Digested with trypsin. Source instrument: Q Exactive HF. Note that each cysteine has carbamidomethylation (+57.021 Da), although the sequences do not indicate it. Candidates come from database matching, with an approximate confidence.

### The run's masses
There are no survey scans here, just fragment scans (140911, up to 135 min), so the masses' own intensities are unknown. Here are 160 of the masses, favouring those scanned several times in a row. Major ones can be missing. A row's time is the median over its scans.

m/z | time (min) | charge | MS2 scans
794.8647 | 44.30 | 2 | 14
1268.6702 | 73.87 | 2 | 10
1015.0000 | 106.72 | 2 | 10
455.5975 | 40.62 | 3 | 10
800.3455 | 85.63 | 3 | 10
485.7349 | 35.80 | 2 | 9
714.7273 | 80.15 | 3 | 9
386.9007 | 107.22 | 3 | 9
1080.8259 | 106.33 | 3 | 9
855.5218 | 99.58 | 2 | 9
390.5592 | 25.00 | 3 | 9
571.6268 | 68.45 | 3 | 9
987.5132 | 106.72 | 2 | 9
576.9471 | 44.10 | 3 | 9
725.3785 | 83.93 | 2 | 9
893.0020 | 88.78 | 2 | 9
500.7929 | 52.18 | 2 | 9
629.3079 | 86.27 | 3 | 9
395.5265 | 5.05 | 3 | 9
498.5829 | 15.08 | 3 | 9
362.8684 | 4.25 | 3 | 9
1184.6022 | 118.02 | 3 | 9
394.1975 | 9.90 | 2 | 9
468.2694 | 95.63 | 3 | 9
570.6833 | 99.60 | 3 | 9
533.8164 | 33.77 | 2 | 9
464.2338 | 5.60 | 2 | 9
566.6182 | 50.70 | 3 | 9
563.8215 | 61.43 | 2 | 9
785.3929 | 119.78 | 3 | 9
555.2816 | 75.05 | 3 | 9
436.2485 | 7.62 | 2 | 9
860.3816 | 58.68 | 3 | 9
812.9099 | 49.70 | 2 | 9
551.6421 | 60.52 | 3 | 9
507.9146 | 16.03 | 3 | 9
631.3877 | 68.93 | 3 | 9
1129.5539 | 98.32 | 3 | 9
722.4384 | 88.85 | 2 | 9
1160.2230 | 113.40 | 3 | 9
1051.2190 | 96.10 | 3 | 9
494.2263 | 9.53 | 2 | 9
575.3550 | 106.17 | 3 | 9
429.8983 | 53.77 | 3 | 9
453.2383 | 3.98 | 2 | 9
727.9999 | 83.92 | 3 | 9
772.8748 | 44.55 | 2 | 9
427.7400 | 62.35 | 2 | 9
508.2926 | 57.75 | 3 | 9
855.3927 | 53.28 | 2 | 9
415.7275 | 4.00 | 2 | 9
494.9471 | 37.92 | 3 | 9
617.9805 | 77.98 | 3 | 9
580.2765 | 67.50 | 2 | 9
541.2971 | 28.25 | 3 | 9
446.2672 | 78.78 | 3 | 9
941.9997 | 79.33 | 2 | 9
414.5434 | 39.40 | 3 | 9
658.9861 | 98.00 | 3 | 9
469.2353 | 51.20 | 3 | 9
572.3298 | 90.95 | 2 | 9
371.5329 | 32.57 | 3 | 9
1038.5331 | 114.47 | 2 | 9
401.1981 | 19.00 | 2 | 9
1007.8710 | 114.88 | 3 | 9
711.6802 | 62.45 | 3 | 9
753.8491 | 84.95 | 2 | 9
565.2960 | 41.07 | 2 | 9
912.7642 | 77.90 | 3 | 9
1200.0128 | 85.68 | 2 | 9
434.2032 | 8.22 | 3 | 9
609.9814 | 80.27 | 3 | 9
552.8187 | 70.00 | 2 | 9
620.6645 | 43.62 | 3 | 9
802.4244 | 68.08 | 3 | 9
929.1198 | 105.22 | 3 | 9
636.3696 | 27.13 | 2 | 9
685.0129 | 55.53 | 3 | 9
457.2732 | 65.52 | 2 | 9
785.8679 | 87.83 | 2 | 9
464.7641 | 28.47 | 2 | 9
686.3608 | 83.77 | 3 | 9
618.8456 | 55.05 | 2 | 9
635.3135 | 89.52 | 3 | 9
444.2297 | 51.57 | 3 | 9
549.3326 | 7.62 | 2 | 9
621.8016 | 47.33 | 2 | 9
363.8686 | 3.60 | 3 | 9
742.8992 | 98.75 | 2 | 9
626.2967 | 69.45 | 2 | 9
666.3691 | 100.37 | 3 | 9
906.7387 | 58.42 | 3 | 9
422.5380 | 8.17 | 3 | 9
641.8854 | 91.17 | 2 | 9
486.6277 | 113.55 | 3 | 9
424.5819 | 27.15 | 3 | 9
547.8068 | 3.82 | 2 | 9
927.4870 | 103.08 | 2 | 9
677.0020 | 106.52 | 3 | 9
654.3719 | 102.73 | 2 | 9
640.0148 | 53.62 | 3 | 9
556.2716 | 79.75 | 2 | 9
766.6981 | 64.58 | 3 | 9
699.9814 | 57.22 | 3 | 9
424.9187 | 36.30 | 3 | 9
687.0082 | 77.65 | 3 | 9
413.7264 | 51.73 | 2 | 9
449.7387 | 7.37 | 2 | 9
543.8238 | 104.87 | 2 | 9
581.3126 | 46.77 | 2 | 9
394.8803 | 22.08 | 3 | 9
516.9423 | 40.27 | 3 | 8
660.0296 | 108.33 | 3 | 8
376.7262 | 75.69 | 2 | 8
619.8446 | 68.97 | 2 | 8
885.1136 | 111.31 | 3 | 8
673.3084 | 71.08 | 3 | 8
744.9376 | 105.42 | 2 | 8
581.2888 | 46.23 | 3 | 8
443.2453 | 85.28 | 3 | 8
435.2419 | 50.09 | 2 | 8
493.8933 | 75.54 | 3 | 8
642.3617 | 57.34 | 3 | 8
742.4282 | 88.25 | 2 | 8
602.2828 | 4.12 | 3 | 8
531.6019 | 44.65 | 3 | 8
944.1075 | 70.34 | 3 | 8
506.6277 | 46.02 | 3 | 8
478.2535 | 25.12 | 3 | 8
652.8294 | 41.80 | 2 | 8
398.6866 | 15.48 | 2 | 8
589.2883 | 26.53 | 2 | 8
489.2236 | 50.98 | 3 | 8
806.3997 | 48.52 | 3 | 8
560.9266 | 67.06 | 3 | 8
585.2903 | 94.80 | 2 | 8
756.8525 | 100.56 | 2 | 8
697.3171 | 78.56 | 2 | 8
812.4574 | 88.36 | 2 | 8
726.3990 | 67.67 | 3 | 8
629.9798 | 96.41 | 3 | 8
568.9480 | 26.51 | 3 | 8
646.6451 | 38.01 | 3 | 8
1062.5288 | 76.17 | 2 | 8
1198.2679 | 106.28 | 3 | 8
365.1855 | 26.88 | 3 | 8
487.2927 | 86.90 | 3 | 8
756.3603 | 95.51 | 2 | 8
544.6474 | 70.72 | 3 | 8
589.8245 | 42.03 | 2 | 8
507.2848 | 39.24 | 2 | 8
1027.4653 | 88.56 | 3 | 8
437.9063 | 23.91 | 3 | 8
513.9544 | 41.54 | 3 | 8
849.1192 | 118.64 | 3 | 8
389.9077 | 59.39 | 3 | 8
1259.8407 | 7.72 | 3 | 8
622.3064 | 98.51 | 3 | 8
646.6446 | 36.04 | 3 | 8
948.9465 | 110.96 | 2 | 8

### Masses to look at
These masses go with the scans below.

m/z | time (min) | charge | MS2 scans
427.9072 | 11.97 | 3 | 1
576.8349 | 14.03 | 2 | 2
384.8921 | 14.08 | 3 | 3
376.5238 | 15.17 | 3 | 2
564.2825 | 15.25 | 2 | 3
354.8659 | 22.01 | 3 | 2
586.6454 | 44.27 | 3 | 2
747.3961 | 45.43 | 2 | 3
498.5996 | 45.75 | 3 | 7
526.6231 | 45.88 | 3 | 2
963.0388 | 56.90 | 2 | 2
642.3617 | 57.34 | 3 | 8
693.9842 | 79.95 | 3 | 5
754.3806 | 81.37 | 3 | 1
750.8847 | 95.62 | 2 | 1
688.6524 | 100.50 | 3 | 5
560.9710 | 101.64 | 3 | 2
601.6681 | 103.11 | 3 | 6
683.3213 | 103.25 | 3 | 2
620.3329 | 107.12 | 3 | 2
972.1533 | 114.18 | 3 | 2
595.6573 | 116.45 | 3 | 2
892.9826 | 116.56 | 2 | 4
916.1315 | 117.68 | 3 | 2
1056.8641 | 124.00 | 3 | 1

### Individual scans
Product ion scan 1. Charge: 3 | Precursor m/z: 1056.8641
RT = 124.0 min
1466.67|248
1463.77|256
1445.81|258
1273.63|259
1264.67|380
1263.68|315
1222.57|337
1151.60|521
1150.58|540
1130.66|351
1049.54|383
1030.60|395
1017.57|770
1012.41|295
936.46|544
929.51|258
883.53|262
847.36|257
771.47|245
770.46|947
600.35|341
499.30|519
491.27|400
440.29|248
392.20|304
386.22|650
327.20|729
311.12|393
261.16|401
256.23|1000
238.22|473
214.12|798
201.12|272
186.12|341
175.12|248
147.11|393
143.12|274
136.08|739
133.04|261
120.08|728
Labelled peaks: 147.11 y1 | 261.16 y2 | 392.20 y3 | 491.27 y4 | 1017.57 y10 | 1130.66 y11 | 214.12 b2 | 186.12 a2 | 120.08 imm(F) | 133.04 imm(C(cam))
Sequence: NVCEEAIMDFDGLVAVQSGLGTAALIVMNK isolated at M+3
Match probability: 60%

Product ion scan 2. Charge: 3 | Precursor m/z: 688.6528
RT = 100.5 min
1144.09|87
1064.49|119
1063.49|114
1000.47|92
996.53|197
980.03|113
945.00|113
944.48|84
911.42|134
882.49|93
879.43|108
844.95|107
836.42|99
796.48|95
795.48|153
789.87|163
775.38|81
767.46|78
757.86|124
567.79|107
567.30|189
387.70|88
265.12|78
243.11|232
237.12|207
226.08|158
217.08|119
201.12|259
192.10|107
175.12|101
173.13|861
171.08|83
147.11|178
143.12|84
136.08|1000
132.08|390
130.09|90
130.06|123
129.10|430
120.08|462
Labelled peaks: 147.11 y1 | 1063.49 y8 | 789.87 y13++ | 911.42 y16++ | 243.11 b2 | 129.10 y1-H2O | 130.09 y1-NH3 | 757.86 y13-CH4SO++ | 879.43 y16-CH4SO++ | 226.08 b2-NH3 | 120.08 imm(F) | 1064.49 y8 M+1
Sequence: NQSGVSEDALKEFSM[Oxidation]MFK
Match probability: 45%
Next best: NQSGVSEDALKEFSMM[Oxidation]FK (15%)
Localization is not certain.

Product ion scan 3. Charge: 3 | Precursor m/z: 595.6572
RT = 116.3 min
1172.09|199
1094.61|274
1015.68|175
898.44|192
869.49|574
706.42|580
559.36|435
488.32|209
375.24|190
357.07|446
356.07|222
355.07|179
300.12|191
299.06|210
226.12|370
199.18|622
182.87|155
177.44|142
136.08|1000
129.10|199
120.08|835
Labelled peaks: 375.24 y3 | 488.32 y4 | 559.36 y5 | 706.42 y6 | 869.49 y7 | 1094.61 y9 | 199.18 a2 | 226.12 int(PQ) | 120.08 imm(F) | 136.08 imm(Y)
Sequence: ILTTDFPQYFAIVTR
Match probability: 90%

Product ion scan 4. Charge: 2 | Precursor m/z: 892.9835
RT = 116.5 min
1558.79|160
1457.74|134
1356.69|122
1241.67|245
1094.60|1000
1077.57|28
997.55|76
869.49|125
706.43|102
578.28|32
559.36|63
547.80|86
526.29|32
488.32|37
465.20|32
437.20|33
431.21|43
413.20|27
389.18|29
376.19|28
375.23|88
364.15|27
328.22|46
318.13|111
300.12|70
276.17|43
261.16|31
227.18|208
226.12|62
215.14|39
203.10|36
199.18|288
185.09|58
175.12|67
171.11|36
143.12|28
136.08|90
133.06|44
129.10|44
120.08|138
Same neutral mass as scan 3, in a different charge state and at about the same time. Recurring here: that scan's y3, y4, y5, y6, y7 and y9.
Labelled peaks: 175.12 y1 | 276.17 y2 | 375.23 y3 | 488.32 y4 | 559.36 y5 | 706.43 y6 | 869.49 y7 | 997.55 y8 | 1094.60 y9 | 547.80 y9++ | 1241.67 y10 | 1356.69 y11 | 1457.74 y12 | 1558.79 y13 | 227.18 b2 | 328.22 b3 | 1077.57 y9-NH3 | 526.29 b5-H2O | 199.18 a2 | 185.09 int(TT-H2O) | 203.10 int(TT) | 215.14 int(LT) | 226.12 int(PQ) | 300.12 int(TTD-H2O) | 318.13 int(TTD) | 364.15 int(TDF) | 389.18 int(PQY) | 465.20 int(TTDF) | 120.08 imm(F) | 136.08 imm(Y)
Sequence: ILTTDFPQYFAIVTR
Match probability: 99%

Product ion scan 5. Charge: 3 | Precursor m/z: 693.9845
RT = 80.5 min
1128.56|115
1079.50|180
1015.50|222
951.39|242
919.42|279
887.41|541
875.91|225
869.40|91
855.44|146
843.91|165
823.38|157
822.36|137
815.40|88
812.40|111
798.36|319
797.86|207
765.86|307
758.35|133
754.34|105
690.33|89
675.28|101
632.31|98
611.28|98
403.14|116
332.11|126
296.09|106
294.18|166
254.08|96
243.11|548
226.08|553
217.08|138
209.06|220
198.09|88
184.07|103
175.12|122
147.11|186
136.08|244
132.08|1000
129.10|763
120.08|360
Labelled peaks: 147.11 y1 | 294.18 y2 | 675.28 y5 | 822.36 y6 | 951.39 y7 | 1079.50 y8 | 632.31 y10++ | 754.34 y12++ | 797.86 y13++ | 875.91 y15++ | 919.42 y16++ | 243.11 b2 | 129.10 y1-H2O | 611.28 y5-CH4SO | 758.35 y6-CH4SO | 1015.50 y8-CH4SO | 765.86 y13-CH4SO++ | 843.91 y15-CH4SO++ | 226.08 b2-NH3 | 332.11 int(SED) | 403.14 int(SEDA) | 120.08 imm(F)
Sequence: NQSGVSEDALKEFSM[Oxidation]M[Oxidation]FK
Match probability: 99%

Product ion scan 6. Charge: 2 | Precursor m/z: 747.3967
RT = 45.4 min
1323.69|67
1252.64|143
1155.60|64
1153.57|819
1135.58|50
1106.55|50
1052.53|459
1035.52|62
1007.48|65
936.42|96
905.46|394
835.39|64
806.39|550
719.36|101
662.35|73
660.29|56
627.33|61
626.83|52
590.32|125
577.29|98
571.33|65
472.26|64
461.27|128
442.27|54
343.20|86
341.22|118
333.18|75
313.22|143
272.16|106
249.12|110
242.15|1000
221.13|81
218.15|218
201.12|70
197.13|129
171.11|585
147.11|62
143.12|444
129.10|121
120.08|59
Labelled peaks: 147.11 y1 | 218.15 y2 | 333.18 y3 | 461.27 y4 | 590.32 y5 | 719.36 y6 | 806.39 y7 | 905.46 y8 | 1052.53 y9 | 1153.57 y10 | 577.29 y10++ | 1252.64 y11 | 626.83 y11++ | 1323.69 y12 | 662.35 y12++ | 171.11 b2 | 242.15 b3 | 341.22 b4 | 442.27 b5 | 129.10 y1-H2O | 201.12 y2-NH3 | 571.33 b6-H2O | 143.12 a2 | 313.22 a4 | 221.13 int(TF-CO) | 249.12 int(TF) | 272.16 int(AVT) | 120.08 imm(F) | 627.33 y11++ M+1
Sequence: GLAVTFVSEEKDAK
Match probability: 99%

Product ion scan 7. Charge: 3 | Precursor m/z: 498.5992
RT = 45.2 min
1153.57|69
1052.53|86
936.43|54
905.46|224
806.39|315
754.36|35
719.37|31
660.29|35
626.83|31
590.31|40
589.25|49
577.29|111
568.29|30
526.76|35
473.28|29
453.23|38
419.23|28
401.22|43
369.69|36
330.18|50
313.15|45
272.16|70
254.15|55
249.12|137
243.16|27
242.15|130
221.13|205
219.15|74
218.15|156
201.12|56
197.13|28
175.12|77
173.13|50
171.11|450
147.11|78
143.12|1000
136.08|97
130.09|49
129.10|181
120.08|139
Same neutral mass as scan 6, in a different charge state and at about the same time. The peaks in common include that scan's y5, y6, y7, y8, y9, y10, y10++ and y11++.
Labelled peaks: 147.11 y1 | 218.15 y2 | 590.31 y5 | 719.37 y6 | 806.39 y7 | 905.46 y8 | 453.23 y8++ | 1052.53 y9 | 526.76 y9++ | 1153.57 y10 | 577.29 y10++ | 626.83 y11++ | 171.11 b2 | 242.15 b3 | 129.10 y1-H2O | 130.09 y1-NH3 | 201.12 y2-NH3 | 568.29 y10-H2O++ | 143.12 a2 | 221.13 int(TF-CO) | 249.12 int(TF) | 254.15 int(AVT-H2O) | 272.16 int(AVT) | 419.23 int(AVTF) | 120.08 imm(F)
Sequence: GLAVTFVSEEKDAK
Match probability: 99%

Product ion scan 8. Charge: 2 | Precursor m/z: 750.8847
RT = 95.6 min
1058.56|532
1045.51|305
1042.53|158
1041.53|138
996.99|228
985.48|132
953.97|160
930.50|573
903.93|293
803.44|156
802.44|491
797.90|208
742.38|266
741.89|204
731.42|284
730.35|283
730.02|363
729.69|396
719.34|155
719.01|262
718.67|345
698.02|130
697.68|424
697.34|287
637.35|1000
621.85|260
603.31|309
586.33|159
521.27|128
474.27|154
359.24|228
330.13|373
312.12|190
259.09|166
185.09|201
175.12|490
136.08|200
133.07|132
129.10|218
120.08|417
Labelled peaks: 175.12 y1 | 359.24 y3 | 474.27 y4 | 603.31 y5 | 731.42 y6 | 802.44 y7 | 930.50 y8 | 1058.56 y9 | 586.33 y10++ | 621.85 y11++ | 259.09 b2 | 330.13 b3 | 1041.53 y9-NH3 | 521.27 y9-NH3++ | 312.12 b3-H2O | 741.89 p-H2O++ | 742.38 p-NH3++ | 1042.53 y9-NH3 M+1
Sequence: EEALQQAKEDLAR
Match probability: 99%

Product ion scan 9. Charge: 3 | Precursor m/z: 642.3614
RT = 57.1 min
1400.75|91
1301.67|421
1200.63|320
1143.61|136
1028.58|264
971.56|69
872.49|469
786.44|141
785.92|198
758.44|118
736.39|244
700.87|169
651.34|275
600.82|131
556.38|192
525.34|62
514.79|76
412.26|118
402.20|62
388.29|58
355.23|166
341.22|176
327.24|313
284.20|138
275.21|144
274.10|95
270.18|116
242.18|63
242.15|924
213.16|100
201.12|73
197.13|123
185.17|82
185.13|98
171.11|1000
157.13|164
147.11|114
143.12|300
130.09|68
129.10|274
Labelled peaks: 147.11 y1 | 275.21 y2 | 388.29 y3 | 556.38 y5 | 758.44 y7 | 872.49 y8 | 971.56 y9 | 1028.58 y10 | 514.79 y10++ | 1143.61 y11 | 1200.63 y12 | 600.82 y12++ | 1301.67 y13 | 651.34 y13++ | 1400.75 y14 | 700.87 y14++ | 736.39 y15++ | 785.92 y16++ | 171.11 b2 | 242.15 b3 | 355.23 b4 | 525.34 b6 | 129.10 y1-H2O | 130.09 y1-NH3 | 270.18 y5-NH3++ | 143.12 a2 | 327.24 a4 | 157.13 int(AI-CO) | 185.13 int(AI) | 185.17 int(IV-CO) | 201.12 int(VT) | 213.16 int(IV) | 274.10 int(TGD) | 284.20 int(AIV) | 341.22 int(GAIV)
Sequence: LGAIVAVTGDGVNDSPALKK
Match probability: 99%

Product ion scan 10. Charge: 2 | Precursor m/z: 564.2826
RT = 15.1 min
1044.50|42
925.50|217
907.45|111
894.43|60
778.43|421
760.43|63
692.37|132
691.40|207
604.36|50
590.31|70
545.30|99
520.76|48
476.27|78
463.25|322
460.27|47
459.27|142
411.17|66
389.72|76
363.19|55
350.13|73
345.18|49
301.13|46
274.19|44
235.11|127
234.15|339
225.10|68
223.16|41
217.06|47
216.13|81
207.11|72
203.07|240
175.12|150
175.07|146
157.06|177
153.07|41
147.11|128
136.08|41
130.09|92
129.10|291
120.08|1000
Labelled peaks: 147.11 y1 | 234.15 y2 | 363.19 y3 | 476.27 y4 | 604.36 y5 | 691.40 y6 | 778.43 y7 | 389.72 y7++ | 925.50 y8 | 463.25 y8++ | 520.76 y9++ | 203.07 b2 | 350.13 b3 | 894.43 b8 | 129.10 y1-H2O | 130.09 y1-NH3 | 216.13 y2-H2O | 345.18 y3-H2O | 760.43 y7-H2O | 175.07 a2 | 207.11 int(FS-CO) | 235.11 int(FS) | 120.08 imm(F)
Sequence: SDFSSKLESK
Match probability: 99%

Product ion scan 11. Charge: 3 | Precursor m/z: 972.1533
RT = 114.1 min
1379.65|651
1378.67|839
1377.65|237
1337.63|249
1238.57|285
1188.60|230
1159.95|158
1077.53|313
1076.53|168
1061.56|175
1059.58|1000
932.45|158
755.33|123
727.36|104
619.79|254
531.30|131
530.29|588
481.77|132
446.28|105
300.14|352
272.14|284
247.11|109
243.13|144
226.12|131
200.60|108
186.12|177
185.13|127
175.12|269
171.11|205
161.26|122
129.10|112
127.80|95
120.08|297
Labelled peaks: none
Sequence: not identified

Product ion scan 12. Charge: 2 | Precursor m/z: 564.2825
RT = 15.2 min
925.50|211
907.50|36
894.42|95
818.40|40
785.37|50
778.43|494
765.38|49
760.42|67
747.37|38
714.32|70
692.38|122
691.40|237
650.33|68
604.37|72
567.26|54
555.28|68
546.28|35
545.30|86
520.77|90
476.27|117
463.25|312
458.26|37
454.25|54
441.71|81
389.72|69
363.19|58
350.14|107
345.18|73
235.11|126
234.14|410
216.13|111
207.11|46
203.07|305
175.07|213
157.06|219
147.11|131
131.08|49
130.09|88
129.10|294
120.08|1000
Same precursor as scan 10 and at about the same time. The peaks in common include that scan's y4, y5, y6, y7, y7++, y8, y8++ and y9++.
Labelled peaks: 147.11 y1 | 234.14 y2 | 363.19 y3 | 476.27 y4 | 604.37 y5 | 691.40 y6 | 778.43 y7 | 389.72 y7++ | 925.50 y8 | 463.25 y8++ | 520.77 y9++ | 203.07 b2 | 350.14 b3 | 765.38 b7 | 894.42 b8 | 129.10 y1-H2O | 130.09 y1-NH3 | 216.13 y2-H2O | 345.18 y3-H2O | 458.26 y4-H2O | 760.42 y7-H2O | 907.50 y8-H2O | 454.25 y8-H2O++ | 747.37 b7-H2O | 175.07 a2 | 555.28 p-H2O++ | 207.11 int(FS-CO) | 235.11 int(FS) | 120.08 imm(F)
Sequence: SDFSSKLESK
Match probability: 99%

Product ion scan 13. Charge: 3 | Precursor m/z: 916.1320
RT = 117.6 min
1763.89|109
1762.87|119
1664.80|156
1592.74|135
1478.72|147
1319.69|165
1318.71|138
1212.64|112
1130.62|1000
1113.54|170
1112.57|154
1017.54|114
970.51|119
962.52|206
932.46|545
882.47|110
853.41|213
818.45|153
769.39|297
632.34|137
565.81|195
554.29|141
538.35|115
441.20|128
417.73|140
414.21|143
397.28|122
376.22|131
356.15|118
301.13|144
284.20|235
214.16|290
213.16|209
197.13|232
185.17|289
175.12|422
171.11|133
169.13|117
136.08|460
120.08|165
Labelled peaks: 175.12 y1 | 538.35 y4 | 962.52 y7 | 1130.62 y9 | 565.81 y9++ | 1318.71 y11 | 1478.72 y12 | 1592.74 y13 | 1762.87 y15 | 441.20 b4-NH3 | 554.29 b5-NH3 | 853.41 b7-H2O | 214.16 a2 | 171.11 int(VA) | 185.17 int(IV-CO) | 213.16 int(IV) | 284.20 int(IVA) | 414.21 int(INW) | 120.08 imm(F) | 136.08 imm(Y)
Sequence: QLTDINWIVANCSTPANYFHILR
Match probability: 90%

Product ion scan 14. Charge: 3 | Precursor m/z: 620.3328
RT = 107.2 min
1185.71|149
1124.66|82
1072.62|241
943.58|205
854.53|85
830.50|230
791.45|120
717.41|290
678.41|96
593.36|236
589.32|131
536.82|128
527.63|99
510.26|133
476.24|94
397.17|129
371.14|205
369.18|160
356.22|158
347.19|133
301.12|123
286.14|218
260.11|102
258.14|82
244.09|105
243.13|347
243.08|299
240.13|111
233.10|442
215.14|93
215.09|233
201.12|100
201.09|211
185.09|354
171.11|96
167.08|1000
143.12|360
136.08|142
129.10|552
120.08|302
Labelled peaks: 347.19 y3 | 476.24 y4 | 589.32 y5 | 717.41 y6 | 830.50 y7 | 943.58 y8 | 1072.62 y9 | 536.82 y9++ | 1185.71 y10 | 593.36 y10++ | 678.41 y12++ | 201.09 y2-H2O | 791.45 y14-NH3++ | 243.08 b2-H2O | 371.14 b3-H2O | 233.10 a2 | 286.14 int(DGI) | 301.12 int(QDG) | 356.22 int(ILE)
Sequence: EMQDGILELIKLEKEA
Match probability: 99%

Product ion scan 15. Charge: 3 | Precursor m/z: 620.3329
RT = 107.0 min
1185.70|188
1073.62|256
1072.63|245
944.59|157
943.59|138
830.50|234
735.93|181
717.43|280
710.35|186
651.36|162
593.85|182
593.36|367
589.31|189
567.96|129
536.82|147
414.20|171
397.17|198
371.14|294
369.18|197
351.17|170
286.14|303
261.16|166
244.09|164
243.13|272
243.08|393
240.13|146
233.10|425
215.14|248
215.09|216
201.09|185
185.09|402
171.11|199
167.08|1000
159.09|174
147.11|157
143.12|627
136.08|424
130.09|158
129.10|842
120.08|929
Same precursor as scan 14 and at about the same time. Recurring here: scan 14's y5, y7, y8, y9, y9++, y10 and y10++.
Labelled peaks: 589.31 y5 | 830.50 y7 | 943.59 y8 | 1072.63 y9 | 536.82 y9++ | 1185.70 y10 | 593.36 y10++ | 735.93 y13++ | 201.09 y2-H2O | 243.08 b2-H2O | 371.14 b3-H2O | 233.10 a2 | 286.14 int(DGI) | 414.20 int(QDGI) | 944.59 y8 M+1 | 1073.62 y9 M+1
Sequence: EMQDGILELIKLEKEA
Match probability: 90%

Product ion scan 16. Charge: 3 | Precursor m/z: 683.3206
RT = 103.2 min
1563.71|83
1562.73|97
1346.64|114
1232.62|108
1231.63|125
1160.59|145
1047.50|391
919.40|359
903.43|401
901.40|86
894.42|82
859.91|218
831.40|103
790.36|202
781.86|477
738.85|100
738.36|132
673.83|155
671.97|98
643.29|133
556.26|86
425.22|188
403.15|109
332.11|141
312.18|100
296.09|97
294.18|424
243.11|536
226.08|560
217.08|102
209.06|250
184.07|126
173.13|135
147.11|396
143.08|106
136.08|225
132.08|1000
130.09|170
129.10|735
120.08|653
Against scan 5, this peptide measures about 31.99 Da lighter. Recurring here: scan 5's b2, y1 and y2. Shifted by that mass, divided by the ion's charge: scan 5's y5 to 643.29, y6 to 790.36, y7 to 919.40, y8 to 1047.50, y12++ to 738.36.
Labelled peaks: 147.11 y1 | 294.18 y2 | 425.22 y3 | 556.26 y4 | 643.29 y5 | 790.36 y6 | 919.40 y7 | 1047.50 y8 | 1160.59 y9 | 1231.63 y10 | 1346.64 y11 | 673.83 y11++ | 738.36 y12++ | 1562.73 y13 | 781.86 y13++ | 831.40 y14++ | 859.91 y15++ | 903.43 y16++ | 243.11 b2 | 129.10 y1-H2O | 130.09 y1-NH3 | 901.40 y7-H2O | 894.42 y16-H2O++ | 226.08 b2-NH3 | 217.08 int(SE) | 332.11 int(SED) | 403.15 int(SEDA) | 120.08 imm(F)
Sequence: NQSGVSEDALKEFSMMFK
Match probability: 99%

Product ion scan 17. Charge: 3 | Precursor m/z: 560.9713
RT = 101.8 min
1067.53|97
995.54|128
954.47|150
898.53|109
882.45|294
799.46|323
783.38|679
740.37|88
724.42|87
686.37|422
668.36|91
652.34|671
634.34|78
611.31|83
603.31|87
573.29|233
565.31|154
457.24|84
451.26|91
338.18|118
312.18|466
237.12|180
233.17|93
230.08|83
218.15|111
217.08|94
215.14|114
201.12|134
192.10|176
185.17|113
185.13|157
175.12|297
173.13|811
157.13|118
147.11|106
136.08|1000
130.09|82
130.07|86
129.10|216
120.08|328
Labelled peaks: 175.12 y1 | 338.18 y2 | 565.31 y4 | 652.34 y5 | 783.38 y6 | 882.45 y7 | 995.54 y8 | 573.29 b5 | 686.37 b6 | 799.46 b7 | 898.53 b8 | 668.36 b6-H2O | 217.08 int(TD) | 136.08 imm(Y)
Sequence: KTDDLLLVMSNLYR
Match probability: 99%

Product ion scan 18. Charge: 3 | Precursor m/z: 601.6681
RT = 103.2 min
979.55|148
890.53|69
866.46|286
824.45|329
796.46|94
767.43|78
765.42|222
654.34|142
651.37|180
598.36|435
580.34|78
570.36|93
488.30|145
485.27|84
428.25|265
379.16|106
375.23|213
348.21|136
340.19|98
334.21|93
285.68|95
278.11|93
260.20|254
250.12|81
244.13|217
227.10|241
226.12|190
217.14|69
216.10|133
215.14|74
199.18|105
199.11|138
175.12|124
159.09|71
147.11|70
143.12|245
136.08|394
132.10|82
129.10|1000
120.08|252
Labelled peaks: none
Sequence: none found

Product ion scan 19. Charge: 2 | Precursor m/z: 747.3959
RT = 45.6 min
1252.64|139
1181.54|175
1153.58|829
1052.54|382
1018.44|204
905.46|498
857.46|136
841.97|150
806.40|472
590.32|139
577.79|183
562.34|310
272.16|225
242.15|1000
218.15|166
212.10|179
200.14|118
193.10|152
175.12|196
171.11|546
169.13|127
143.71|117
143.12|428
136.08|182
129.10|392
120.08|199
The same neutral mass as scan 7, in a different charge state and at about the same time. Shared peaks include that scan's b2, b3, y2, y5, y7, y8, y9 and y10.
Labelled peaks: 218.15 y2 | 590.32 y5 | 806.40 y7 | 905.46 y8 | 1052.54 y9 | 1153.58 y10 | 1252.64 y11 | 171.11 b2 | 242.15 b3 | 129.10 y1-H2O | 200.14 y2-H2O | 143.12 a2 | 272.16 int(AVT) | 120.08 imm(F)
Sequence: GLAVTFVSEEKDAK
Match probability: 99%

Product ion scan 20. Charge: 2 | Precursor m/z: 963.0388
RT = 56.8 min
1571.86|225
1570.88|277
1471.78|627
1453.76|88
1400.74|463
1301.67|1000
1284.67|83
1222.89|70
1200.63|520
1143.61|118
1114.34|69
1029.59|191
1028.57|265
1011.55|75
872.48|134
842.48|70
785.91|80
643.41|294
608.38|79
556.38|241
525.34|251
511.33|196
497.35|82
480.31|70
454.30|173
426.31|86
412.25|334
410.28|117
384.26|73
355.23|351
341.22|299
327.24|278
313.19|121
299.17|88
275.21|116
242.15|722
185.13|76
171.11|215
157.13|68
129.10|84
The same neutral mass as scan 9, at another charge and at about the same time. Shared peaks include scan 9's y5, y8, y10, y11, y12, y13, y14 and y16++.
Labelled peaks: 275.21 y2 | 556.38 y5 | 643.41 y6 | 872.48 y8 | 1028.57 y10 | 1143.61 y11 | 1200.63 y12 | 1301.67 y13 | 1400.74 y14 | 1471.78 y15 | 785.91 y16++ | 842.48 y17++ | 171.11 b2 | 242.15 b3 | 355.23 b4 | 454.30 b5 | 525.34 b6 | 129.10 y1-H2O | 1011.55 y10-NH3 | 1453.76 y15-H2O | 327.24 a4 | 497.35 a6 | 157.13 int(AI-CO) | 185.13 int(AI) | 341.22 int(GAIV) | 410.28 int(PALK)
Sequence: LGAIVAVTGDGVNDSPALKK
Match probability: 99%

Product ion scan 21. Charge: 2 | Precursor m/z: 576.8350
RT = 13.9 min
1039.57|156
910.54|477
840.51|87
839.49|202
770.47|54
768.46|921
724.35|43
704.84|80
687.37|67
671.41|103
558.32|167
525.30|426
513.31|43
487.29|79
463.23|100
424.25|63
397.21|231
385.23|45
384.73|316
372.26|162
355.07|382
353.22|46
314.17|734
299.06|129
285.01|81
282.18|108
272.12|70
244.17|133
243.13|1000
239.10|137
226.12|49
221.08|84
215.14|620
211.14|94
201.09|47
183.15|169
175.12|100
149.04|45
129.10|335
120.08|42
Labelled peaks: 244.17 y2 | 372.26 y3 | 671.41 y6 | 768.46 y7 | 384.73 y7++ | 839.49 y8 | 910.54 y9 | 1039.57 y10 | 243.13 b2 | 314.17 b3 | 129.10 y1-H2O | 215.14 a2 | 201.09 int(EA) | 272.12 int(EAA) | 397.21 int(PVAE) | 525.30 int(PVAEK)
Sequence: IEAAPVAEKPK
Match probability: 99%

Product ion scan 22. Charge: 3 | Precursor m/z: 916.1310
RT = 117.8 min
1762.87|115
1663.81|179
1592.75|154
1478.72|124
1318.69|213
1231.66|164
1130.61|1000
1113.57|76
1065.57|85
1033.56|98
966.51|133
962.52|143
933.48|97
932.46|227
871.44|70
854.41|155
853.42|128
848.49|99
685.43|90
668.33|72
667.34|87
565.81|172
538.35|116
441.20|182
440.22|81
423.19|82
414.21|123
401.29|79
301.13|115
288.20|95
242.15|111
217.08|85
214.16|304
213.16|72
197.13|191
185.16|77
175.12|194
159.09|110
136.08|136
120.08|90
The same precursor as scan 13 and at about the same time. Recurring here: scan 13's y4, y7, y9, y9++, y11, y12, y13 and y15.
Labelled peaks: 175.12 y1 | 288.20 y2 | 401.29 y3 | 538.35 y4 | 962.52 y7 | 1033.56 y8 | 1130.61 y9 | 565.81 y9++ | 1231.66 y10 | 1318.69 y11 | 1478.72 y12 | 1592.75 y13 | 1663.81 y14 | 1762.87 y15 | 242.15 b2 | 871.44 b7 | 1113.57 y9-NH3 | 440.22 b4-H2O | 441.20 b4-NH3 | 667.34 b6-H2O | 853.42 b7-H2O | 854.41 b7-NH3 | 966.51 b8-H2O | 1065.57 b9-H2O | 214.16 a2 | 185.16 int(IV-CO) | 213.16 int(IV) | 217.08 int(TD) | 301.13 int(NW) | 414.21 int(INW) | 120.08 imm(F) | 136.08 imm(Y) | 159.09 imm(W)
Sequence: QLTDINWIVANCSTPANYFHILR
Match probability: 99%

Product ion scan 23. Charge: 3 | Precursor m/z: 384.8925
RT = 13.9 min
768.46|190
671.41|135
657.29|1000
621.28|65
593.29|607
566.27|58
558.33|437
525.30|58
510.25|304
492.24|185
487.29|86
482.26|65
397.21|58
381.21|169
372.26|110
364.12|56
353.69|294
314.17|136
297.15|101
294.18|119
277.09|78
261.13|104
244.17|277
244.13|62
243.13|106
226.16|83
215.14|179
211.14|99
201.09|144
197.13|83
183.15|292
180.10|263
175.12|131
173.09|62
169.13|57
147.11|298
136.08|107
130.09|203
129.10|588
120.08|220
The same neutral mass as scan 21, in a different charge state and at about the same time. Shared peaks include scan 21's b2, b3, y2, y3, y6 and y7.
Labelled peaks: 147.11 y1 | 244.17 y2 | 372.26 y3 | 671.41 y6 | 768.46 y7 | 243.13 b2 | 314.17 b3 | 482.26 b5 | 129.10 y1-H2O | 130.09 y1-NH3 | 226.16 y2-H2O | 215.14 a2
Sequence: IEAAPVAEKPK
Match probability: 99%

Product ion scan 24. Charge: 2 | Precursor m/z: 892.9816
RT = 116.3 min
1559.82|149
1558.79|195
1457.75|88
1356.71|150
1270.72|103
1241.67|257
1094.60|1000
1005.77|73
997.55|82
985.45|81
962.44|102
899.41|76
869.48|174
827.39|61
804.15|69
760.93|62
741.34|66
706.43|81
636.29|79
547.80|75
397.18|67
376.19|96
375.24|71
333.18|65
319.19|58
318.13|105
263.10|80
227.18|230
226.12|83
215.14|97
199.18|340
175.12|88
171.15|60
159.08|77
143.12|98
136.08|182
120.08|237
Same neutral mass as scan 3, in a different charge state and at about the same time. Recurring here: that scan's y6, y7 and y9.
Labelled peaks: 175.12 y1 | 706.43 y6 | 869.48 y7 | 997.55 y8 | 1094.60 y9 | 547.80 y9++ | 1241.67 y10 | 1457.75 y12 | 1558.79 y13 | 227.18 b2 | 199.18 a2 | 215.14 int(LT) | 226.12 int(PQ) | 263.10 int(DF) | 318.13 int(TTD) | 120.08 imm(F) | 136.08 imm(Y)
Sequence: ILTTDFPQYFAIVTR
Match probability: 99%

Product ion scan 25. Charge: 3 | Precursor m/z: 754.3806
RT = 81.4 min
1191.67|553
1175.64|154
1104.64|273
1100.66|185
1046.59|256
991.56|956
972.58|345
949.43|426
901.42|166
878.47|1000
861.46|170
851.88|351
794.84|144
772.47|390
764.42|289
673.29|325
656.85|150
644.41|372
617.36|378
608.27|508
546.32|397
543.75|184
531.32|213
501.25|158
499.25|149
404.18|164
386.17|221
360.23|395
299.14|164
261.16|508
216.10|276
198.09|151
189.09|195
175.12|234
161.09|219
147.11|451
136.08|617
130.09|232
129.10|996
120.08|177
Labelled peaks: 147.11 y1 | 1046.59 y10 | 1175.64 y11 | 656.85 y12++ | 673.29 b6 | 949.43 b8 | 543.75 b9++ | 608.27 b10++ | 794.84 b13++ | 851.88 b15++ | 901.42 b16++ | 129.10 y1-H2O | 130.09 y1-NH3 | 136.08 imm(Y)
Sequence: TREGNDLYHEMIEGGVISLK
Match probability: 90%
Probably co-isolated: VVKPLDYEAM[Oxidation]QSLQLSIGVR/3 at m/z 754.74, with 175.12 y1 | 531.32 y5 | 644.41 y6 | 772.47 y7 | 972.58 y9

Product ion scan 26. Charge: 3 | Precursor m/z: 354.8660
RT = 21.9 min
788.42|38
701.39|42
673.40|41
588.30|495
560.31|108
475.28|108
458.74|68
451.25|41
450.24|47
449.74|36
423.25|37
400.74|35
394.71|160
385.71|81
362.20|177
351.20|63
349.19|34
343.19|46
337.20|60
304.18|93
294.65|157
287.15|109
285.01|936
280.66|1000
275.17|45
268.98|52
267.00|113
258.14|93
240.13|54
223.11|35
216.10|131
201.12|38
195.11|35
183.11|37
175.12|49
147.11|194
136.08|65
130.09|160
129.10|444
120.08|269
Labelled peaks: 147.11 y1 | 275.17 y2 | 362.20 y3 | 475.28 y4 | 304.18 b2 | 451.25 b3 | 588.30 b4 | 294.65 b4++ | 701.39 b5 | 351.20 b5++ | 788.42 b6 | 394.71 b6++ | 458.74 b7++ | 129.10 y1-H2O | 130.09 y1-NH3 | 258.14 y2-NH3 | 287.15 b2-NH3 | 385.71 b6-H2O++ | 449.74 b7-H2O++ | 450.24 b7-NH3++ | 423.25 a3 | 560.31 a4 | 673.40 a5 | 349.19 p-NH3+++ | 183.11 int(LS-H2O) | 201.12 int(LS) | 216.10 int(SQ) | 120.08 imm(F)
Sequence: FRFHLSQK
Match probability: 99%

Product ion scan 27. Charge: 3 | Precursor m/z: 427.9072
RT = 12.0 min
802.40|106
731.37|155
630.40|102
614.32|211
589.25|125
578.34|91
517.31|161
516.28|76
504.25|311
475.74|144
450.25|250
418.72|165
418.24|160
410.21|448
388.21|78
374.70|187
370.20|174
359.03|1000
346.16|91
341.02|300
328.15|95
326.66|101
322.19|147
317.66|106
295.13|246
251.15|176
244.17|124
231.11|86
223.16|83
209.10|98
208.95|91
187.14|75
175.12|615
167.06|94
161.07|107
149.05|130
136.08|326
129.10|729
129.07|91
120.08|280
Labelled peaks: 175.12 y1 | 418.24 y3 | 517.31 y4 | 630.40 y5 | 251.15 b2 | 388.21 b3 | 326.66 b5++ | 370.20 b3-H2O | 317.66 b5-H2O++ | 223.16 a2 | 136.08 imm(Y)
Sequence: HLHYTLVKDR
Match probability: 99%

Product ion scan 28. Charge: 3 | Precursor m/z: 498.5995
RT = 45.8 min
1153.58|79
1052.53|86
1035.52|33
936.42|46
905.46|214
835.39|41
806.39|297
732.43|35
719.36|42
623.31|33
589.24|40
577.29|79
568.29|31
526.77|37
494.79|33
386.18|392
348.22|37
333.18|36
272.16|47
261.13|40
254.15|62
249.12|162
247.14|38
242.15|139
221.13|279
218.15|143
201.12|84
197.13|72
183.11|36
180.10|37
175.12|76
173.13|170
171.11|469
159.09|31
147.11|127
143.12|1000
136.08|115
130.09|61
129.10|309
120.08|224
Same neutral mass as scan 19, at another charge and at about the same time. Shared peaks include that scan's b2, b3, y2, y7, y8, y9 and y10.
Labelled peaks: 147.11 y1 | 218.15 y2 | 333.18 y3 | 719.36 y6 | 806.39 y7 | 905.46 y8 | 1052.53 y9 | 526.77 y9++ | 1153.58 y10 | 577.29 y10++ | 171.11 b2 | 242.15 b3 | 129.10 y1-H2O | 130.09 y1-NH3 | 201.12 y2-NH3 | 568.29 y10-H2O++ | 143.12 a2 | 221.13 int(TF-CO) | 247.14 int(FV) | 249.12 int(TF) | 254.15 int(AVT-H2O) | 272.16 int(AVT) | 120.08 imm(F)
Sequence: GLAVTFVSEEKDAK
Match probability: 99%

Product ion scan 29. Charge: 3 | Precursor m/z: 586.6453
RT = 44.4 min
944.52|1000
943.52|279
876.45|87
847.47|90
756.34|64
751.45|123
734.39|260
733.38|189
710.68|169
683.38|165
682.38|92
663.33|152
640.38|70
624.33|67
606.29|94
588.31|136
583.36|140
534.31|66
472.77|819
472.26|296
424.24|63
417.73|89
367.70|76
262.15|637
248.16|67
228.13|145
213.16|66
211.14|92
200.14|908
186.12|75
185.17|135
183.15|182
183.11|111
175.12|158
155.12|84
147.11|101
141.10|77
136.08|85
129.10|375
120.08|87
Labelled peaks: 147.11 y1 | 248.16 y2 | 663.33 y6 | 876.45 y8 | 583.36 b6 | 751.45 b8 | 129.10 y1-H2O | 120.08 b3-H2O++
Sequence: AGKLNVPAMNVNDSVTK
Match probability: 90%

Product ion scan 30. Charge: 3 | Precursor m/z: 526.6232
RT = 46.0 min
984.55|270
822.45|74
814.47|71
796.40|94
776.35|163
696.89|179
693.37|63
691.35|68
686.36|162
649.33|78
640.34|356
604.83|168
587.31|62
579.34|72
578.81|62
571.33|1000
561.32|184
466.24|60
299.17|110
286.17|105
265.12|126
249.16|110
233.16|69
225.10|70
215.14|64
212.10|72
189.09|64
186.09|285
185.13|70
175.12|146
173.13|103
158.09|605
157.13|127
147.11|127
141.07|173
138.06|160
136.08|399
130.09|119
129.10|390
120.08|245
Labelled peaks: 175.12 y1 | 571.33 y4 | 286.17 y4++ | 686.36 y5 | 561.32 y9++ | 604.83 y10++ | 640.34 y11++ | 696.89 y12++ | 186.09 b2 | 299.17 b3 | 693.37 b13-H2O++ | 158.09 a2 | 157.13 int(AL-CO) | 185.13 int(AL) | 225.10 int(SH)
Sequence: NALASHGLKDPWLR
Match probability: 99%

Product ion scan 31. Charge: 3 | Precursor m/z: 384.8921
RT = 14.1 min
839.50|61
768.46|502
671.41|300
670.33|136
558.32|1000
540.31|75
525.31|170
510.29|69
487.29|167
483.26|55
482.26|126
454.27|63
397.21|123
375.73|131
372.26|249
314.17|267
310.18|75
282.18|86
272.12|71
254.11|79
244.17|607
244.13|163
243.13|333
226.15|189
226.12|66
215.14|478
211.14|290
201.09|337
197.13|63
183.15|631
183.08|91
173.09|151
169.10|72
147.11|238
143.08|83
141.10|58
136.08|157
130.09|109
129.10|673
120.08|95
Same neutral mass as scan 21, at another charge and at about the same time. Recurring here: that scan's b2, b3, y2, y3, y6, y7 and y8.
Labelled peaks: 147.11 y1 | 244.17 y2 | 372.26 y3 | 671.41 y6 | 768.46 y7 | 839.50 y8 | 243.13 b2 | 314.17 b3 | 482.26 b5 | 129.10 y1-H2O | 130.09 y1-NH3 | 226.15 y2-H2O | 375.73 y7-H2O++ | 215.14 a2 | 454.27 a5 | 254.11 int(EAA-H2O) | 272.12 int(EAA) | 397.21 int(PVAE) | 525.31 int(PVAEK)
Sequence: IEAAPVAEKPK
Match probability: 99%

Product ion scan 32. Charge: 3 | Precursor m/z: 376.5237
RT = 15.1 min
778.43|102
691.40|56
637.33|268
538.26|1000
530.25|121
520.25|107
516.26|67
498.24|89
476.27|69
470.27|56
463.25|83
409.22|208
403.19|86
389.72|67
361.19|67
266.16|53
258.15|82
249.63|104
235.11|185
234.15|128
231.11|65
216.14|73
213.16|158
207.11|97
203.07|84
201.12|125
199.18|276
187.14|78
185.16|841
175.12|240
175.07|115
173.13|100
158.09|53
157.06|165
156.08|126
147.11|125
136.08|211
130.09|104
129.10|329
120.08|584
The same neutral mass as scan 12, in a different charge state and at about the same time. Recurring here: that scan's b2, y1, y2, y4, y6, y7, y7++ and y8++.
Labelled peaks: 147.11 y1 | 234.15 y2 | 476.27 y4 | 691.40 y6 | 778.43 y7 | 389.72 y7++ | 463.25 y8++ | 203.07 b2 | 129.10 y1-H2O | 130.09 y1-NH3 | 216.14 y2-H2O | 175.07 a2 | 120.08 imm(F)
Sequence: SDFSSKLESK
Match probability: 99%

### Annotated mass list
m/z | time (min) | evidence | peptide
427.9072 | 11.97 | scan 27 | HLHYTLVKDR
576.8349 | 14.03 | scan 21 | IEAAPVAEKPK
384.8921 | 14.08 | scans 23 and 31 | IEAAPVAEKPK
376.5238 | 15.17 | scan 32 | SDFSSKLESK
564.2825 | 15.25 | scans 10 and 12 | SDFSSKLESK
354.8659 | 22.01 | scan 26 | FRFHLSQK
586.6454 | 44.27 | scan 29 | AGKLNVPAMNVNDSVTK
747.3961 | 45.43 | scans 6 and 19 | GLAVTFVSEEKDAK
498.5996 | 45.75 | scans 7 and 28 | GLAVTFVSEEKDAK
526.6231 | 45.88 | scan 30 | NALASHGLKDPWLR
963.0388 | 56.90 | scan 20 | LGAIVAVTGDGVNDSPALKK
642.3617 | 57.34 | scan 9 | LGAIVAVTGDGVNDSPALKK
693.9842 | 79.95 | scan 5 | NQSGVSEDALKEFSM[Oxidation]M[Oxidation]FK
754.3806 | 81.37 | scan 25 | TREGNDLYHEMIEGGVISLK
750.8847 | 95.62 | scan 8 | EEALQQAKEDLAR
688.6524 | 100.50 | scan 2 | NQSGVSEDALKEFSM[Oxidation]MFK (only a guess)
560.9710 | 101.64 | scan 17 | KTDDLLLVMSNLYR
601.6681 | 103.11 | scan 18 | unknown
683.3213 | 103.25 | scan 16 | NQSGVSEDALKEFSMMFK
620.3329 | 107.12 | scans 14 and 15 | EMQDGILELIKLEKEA
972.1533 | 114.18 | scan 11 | unknown
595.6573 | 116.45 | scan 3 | ILTTDFPQYFAIVTR
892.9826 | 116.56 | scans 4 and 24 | ILTTDFPQYFAIVTR
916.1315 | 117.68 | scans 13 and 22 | QLTDINWIVANCSTPANYFHILR
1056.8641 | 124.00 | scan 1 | NVCEEAIMDFDGLVAVQSGLGTAALIVMNK isolated at M+3 (uncertain)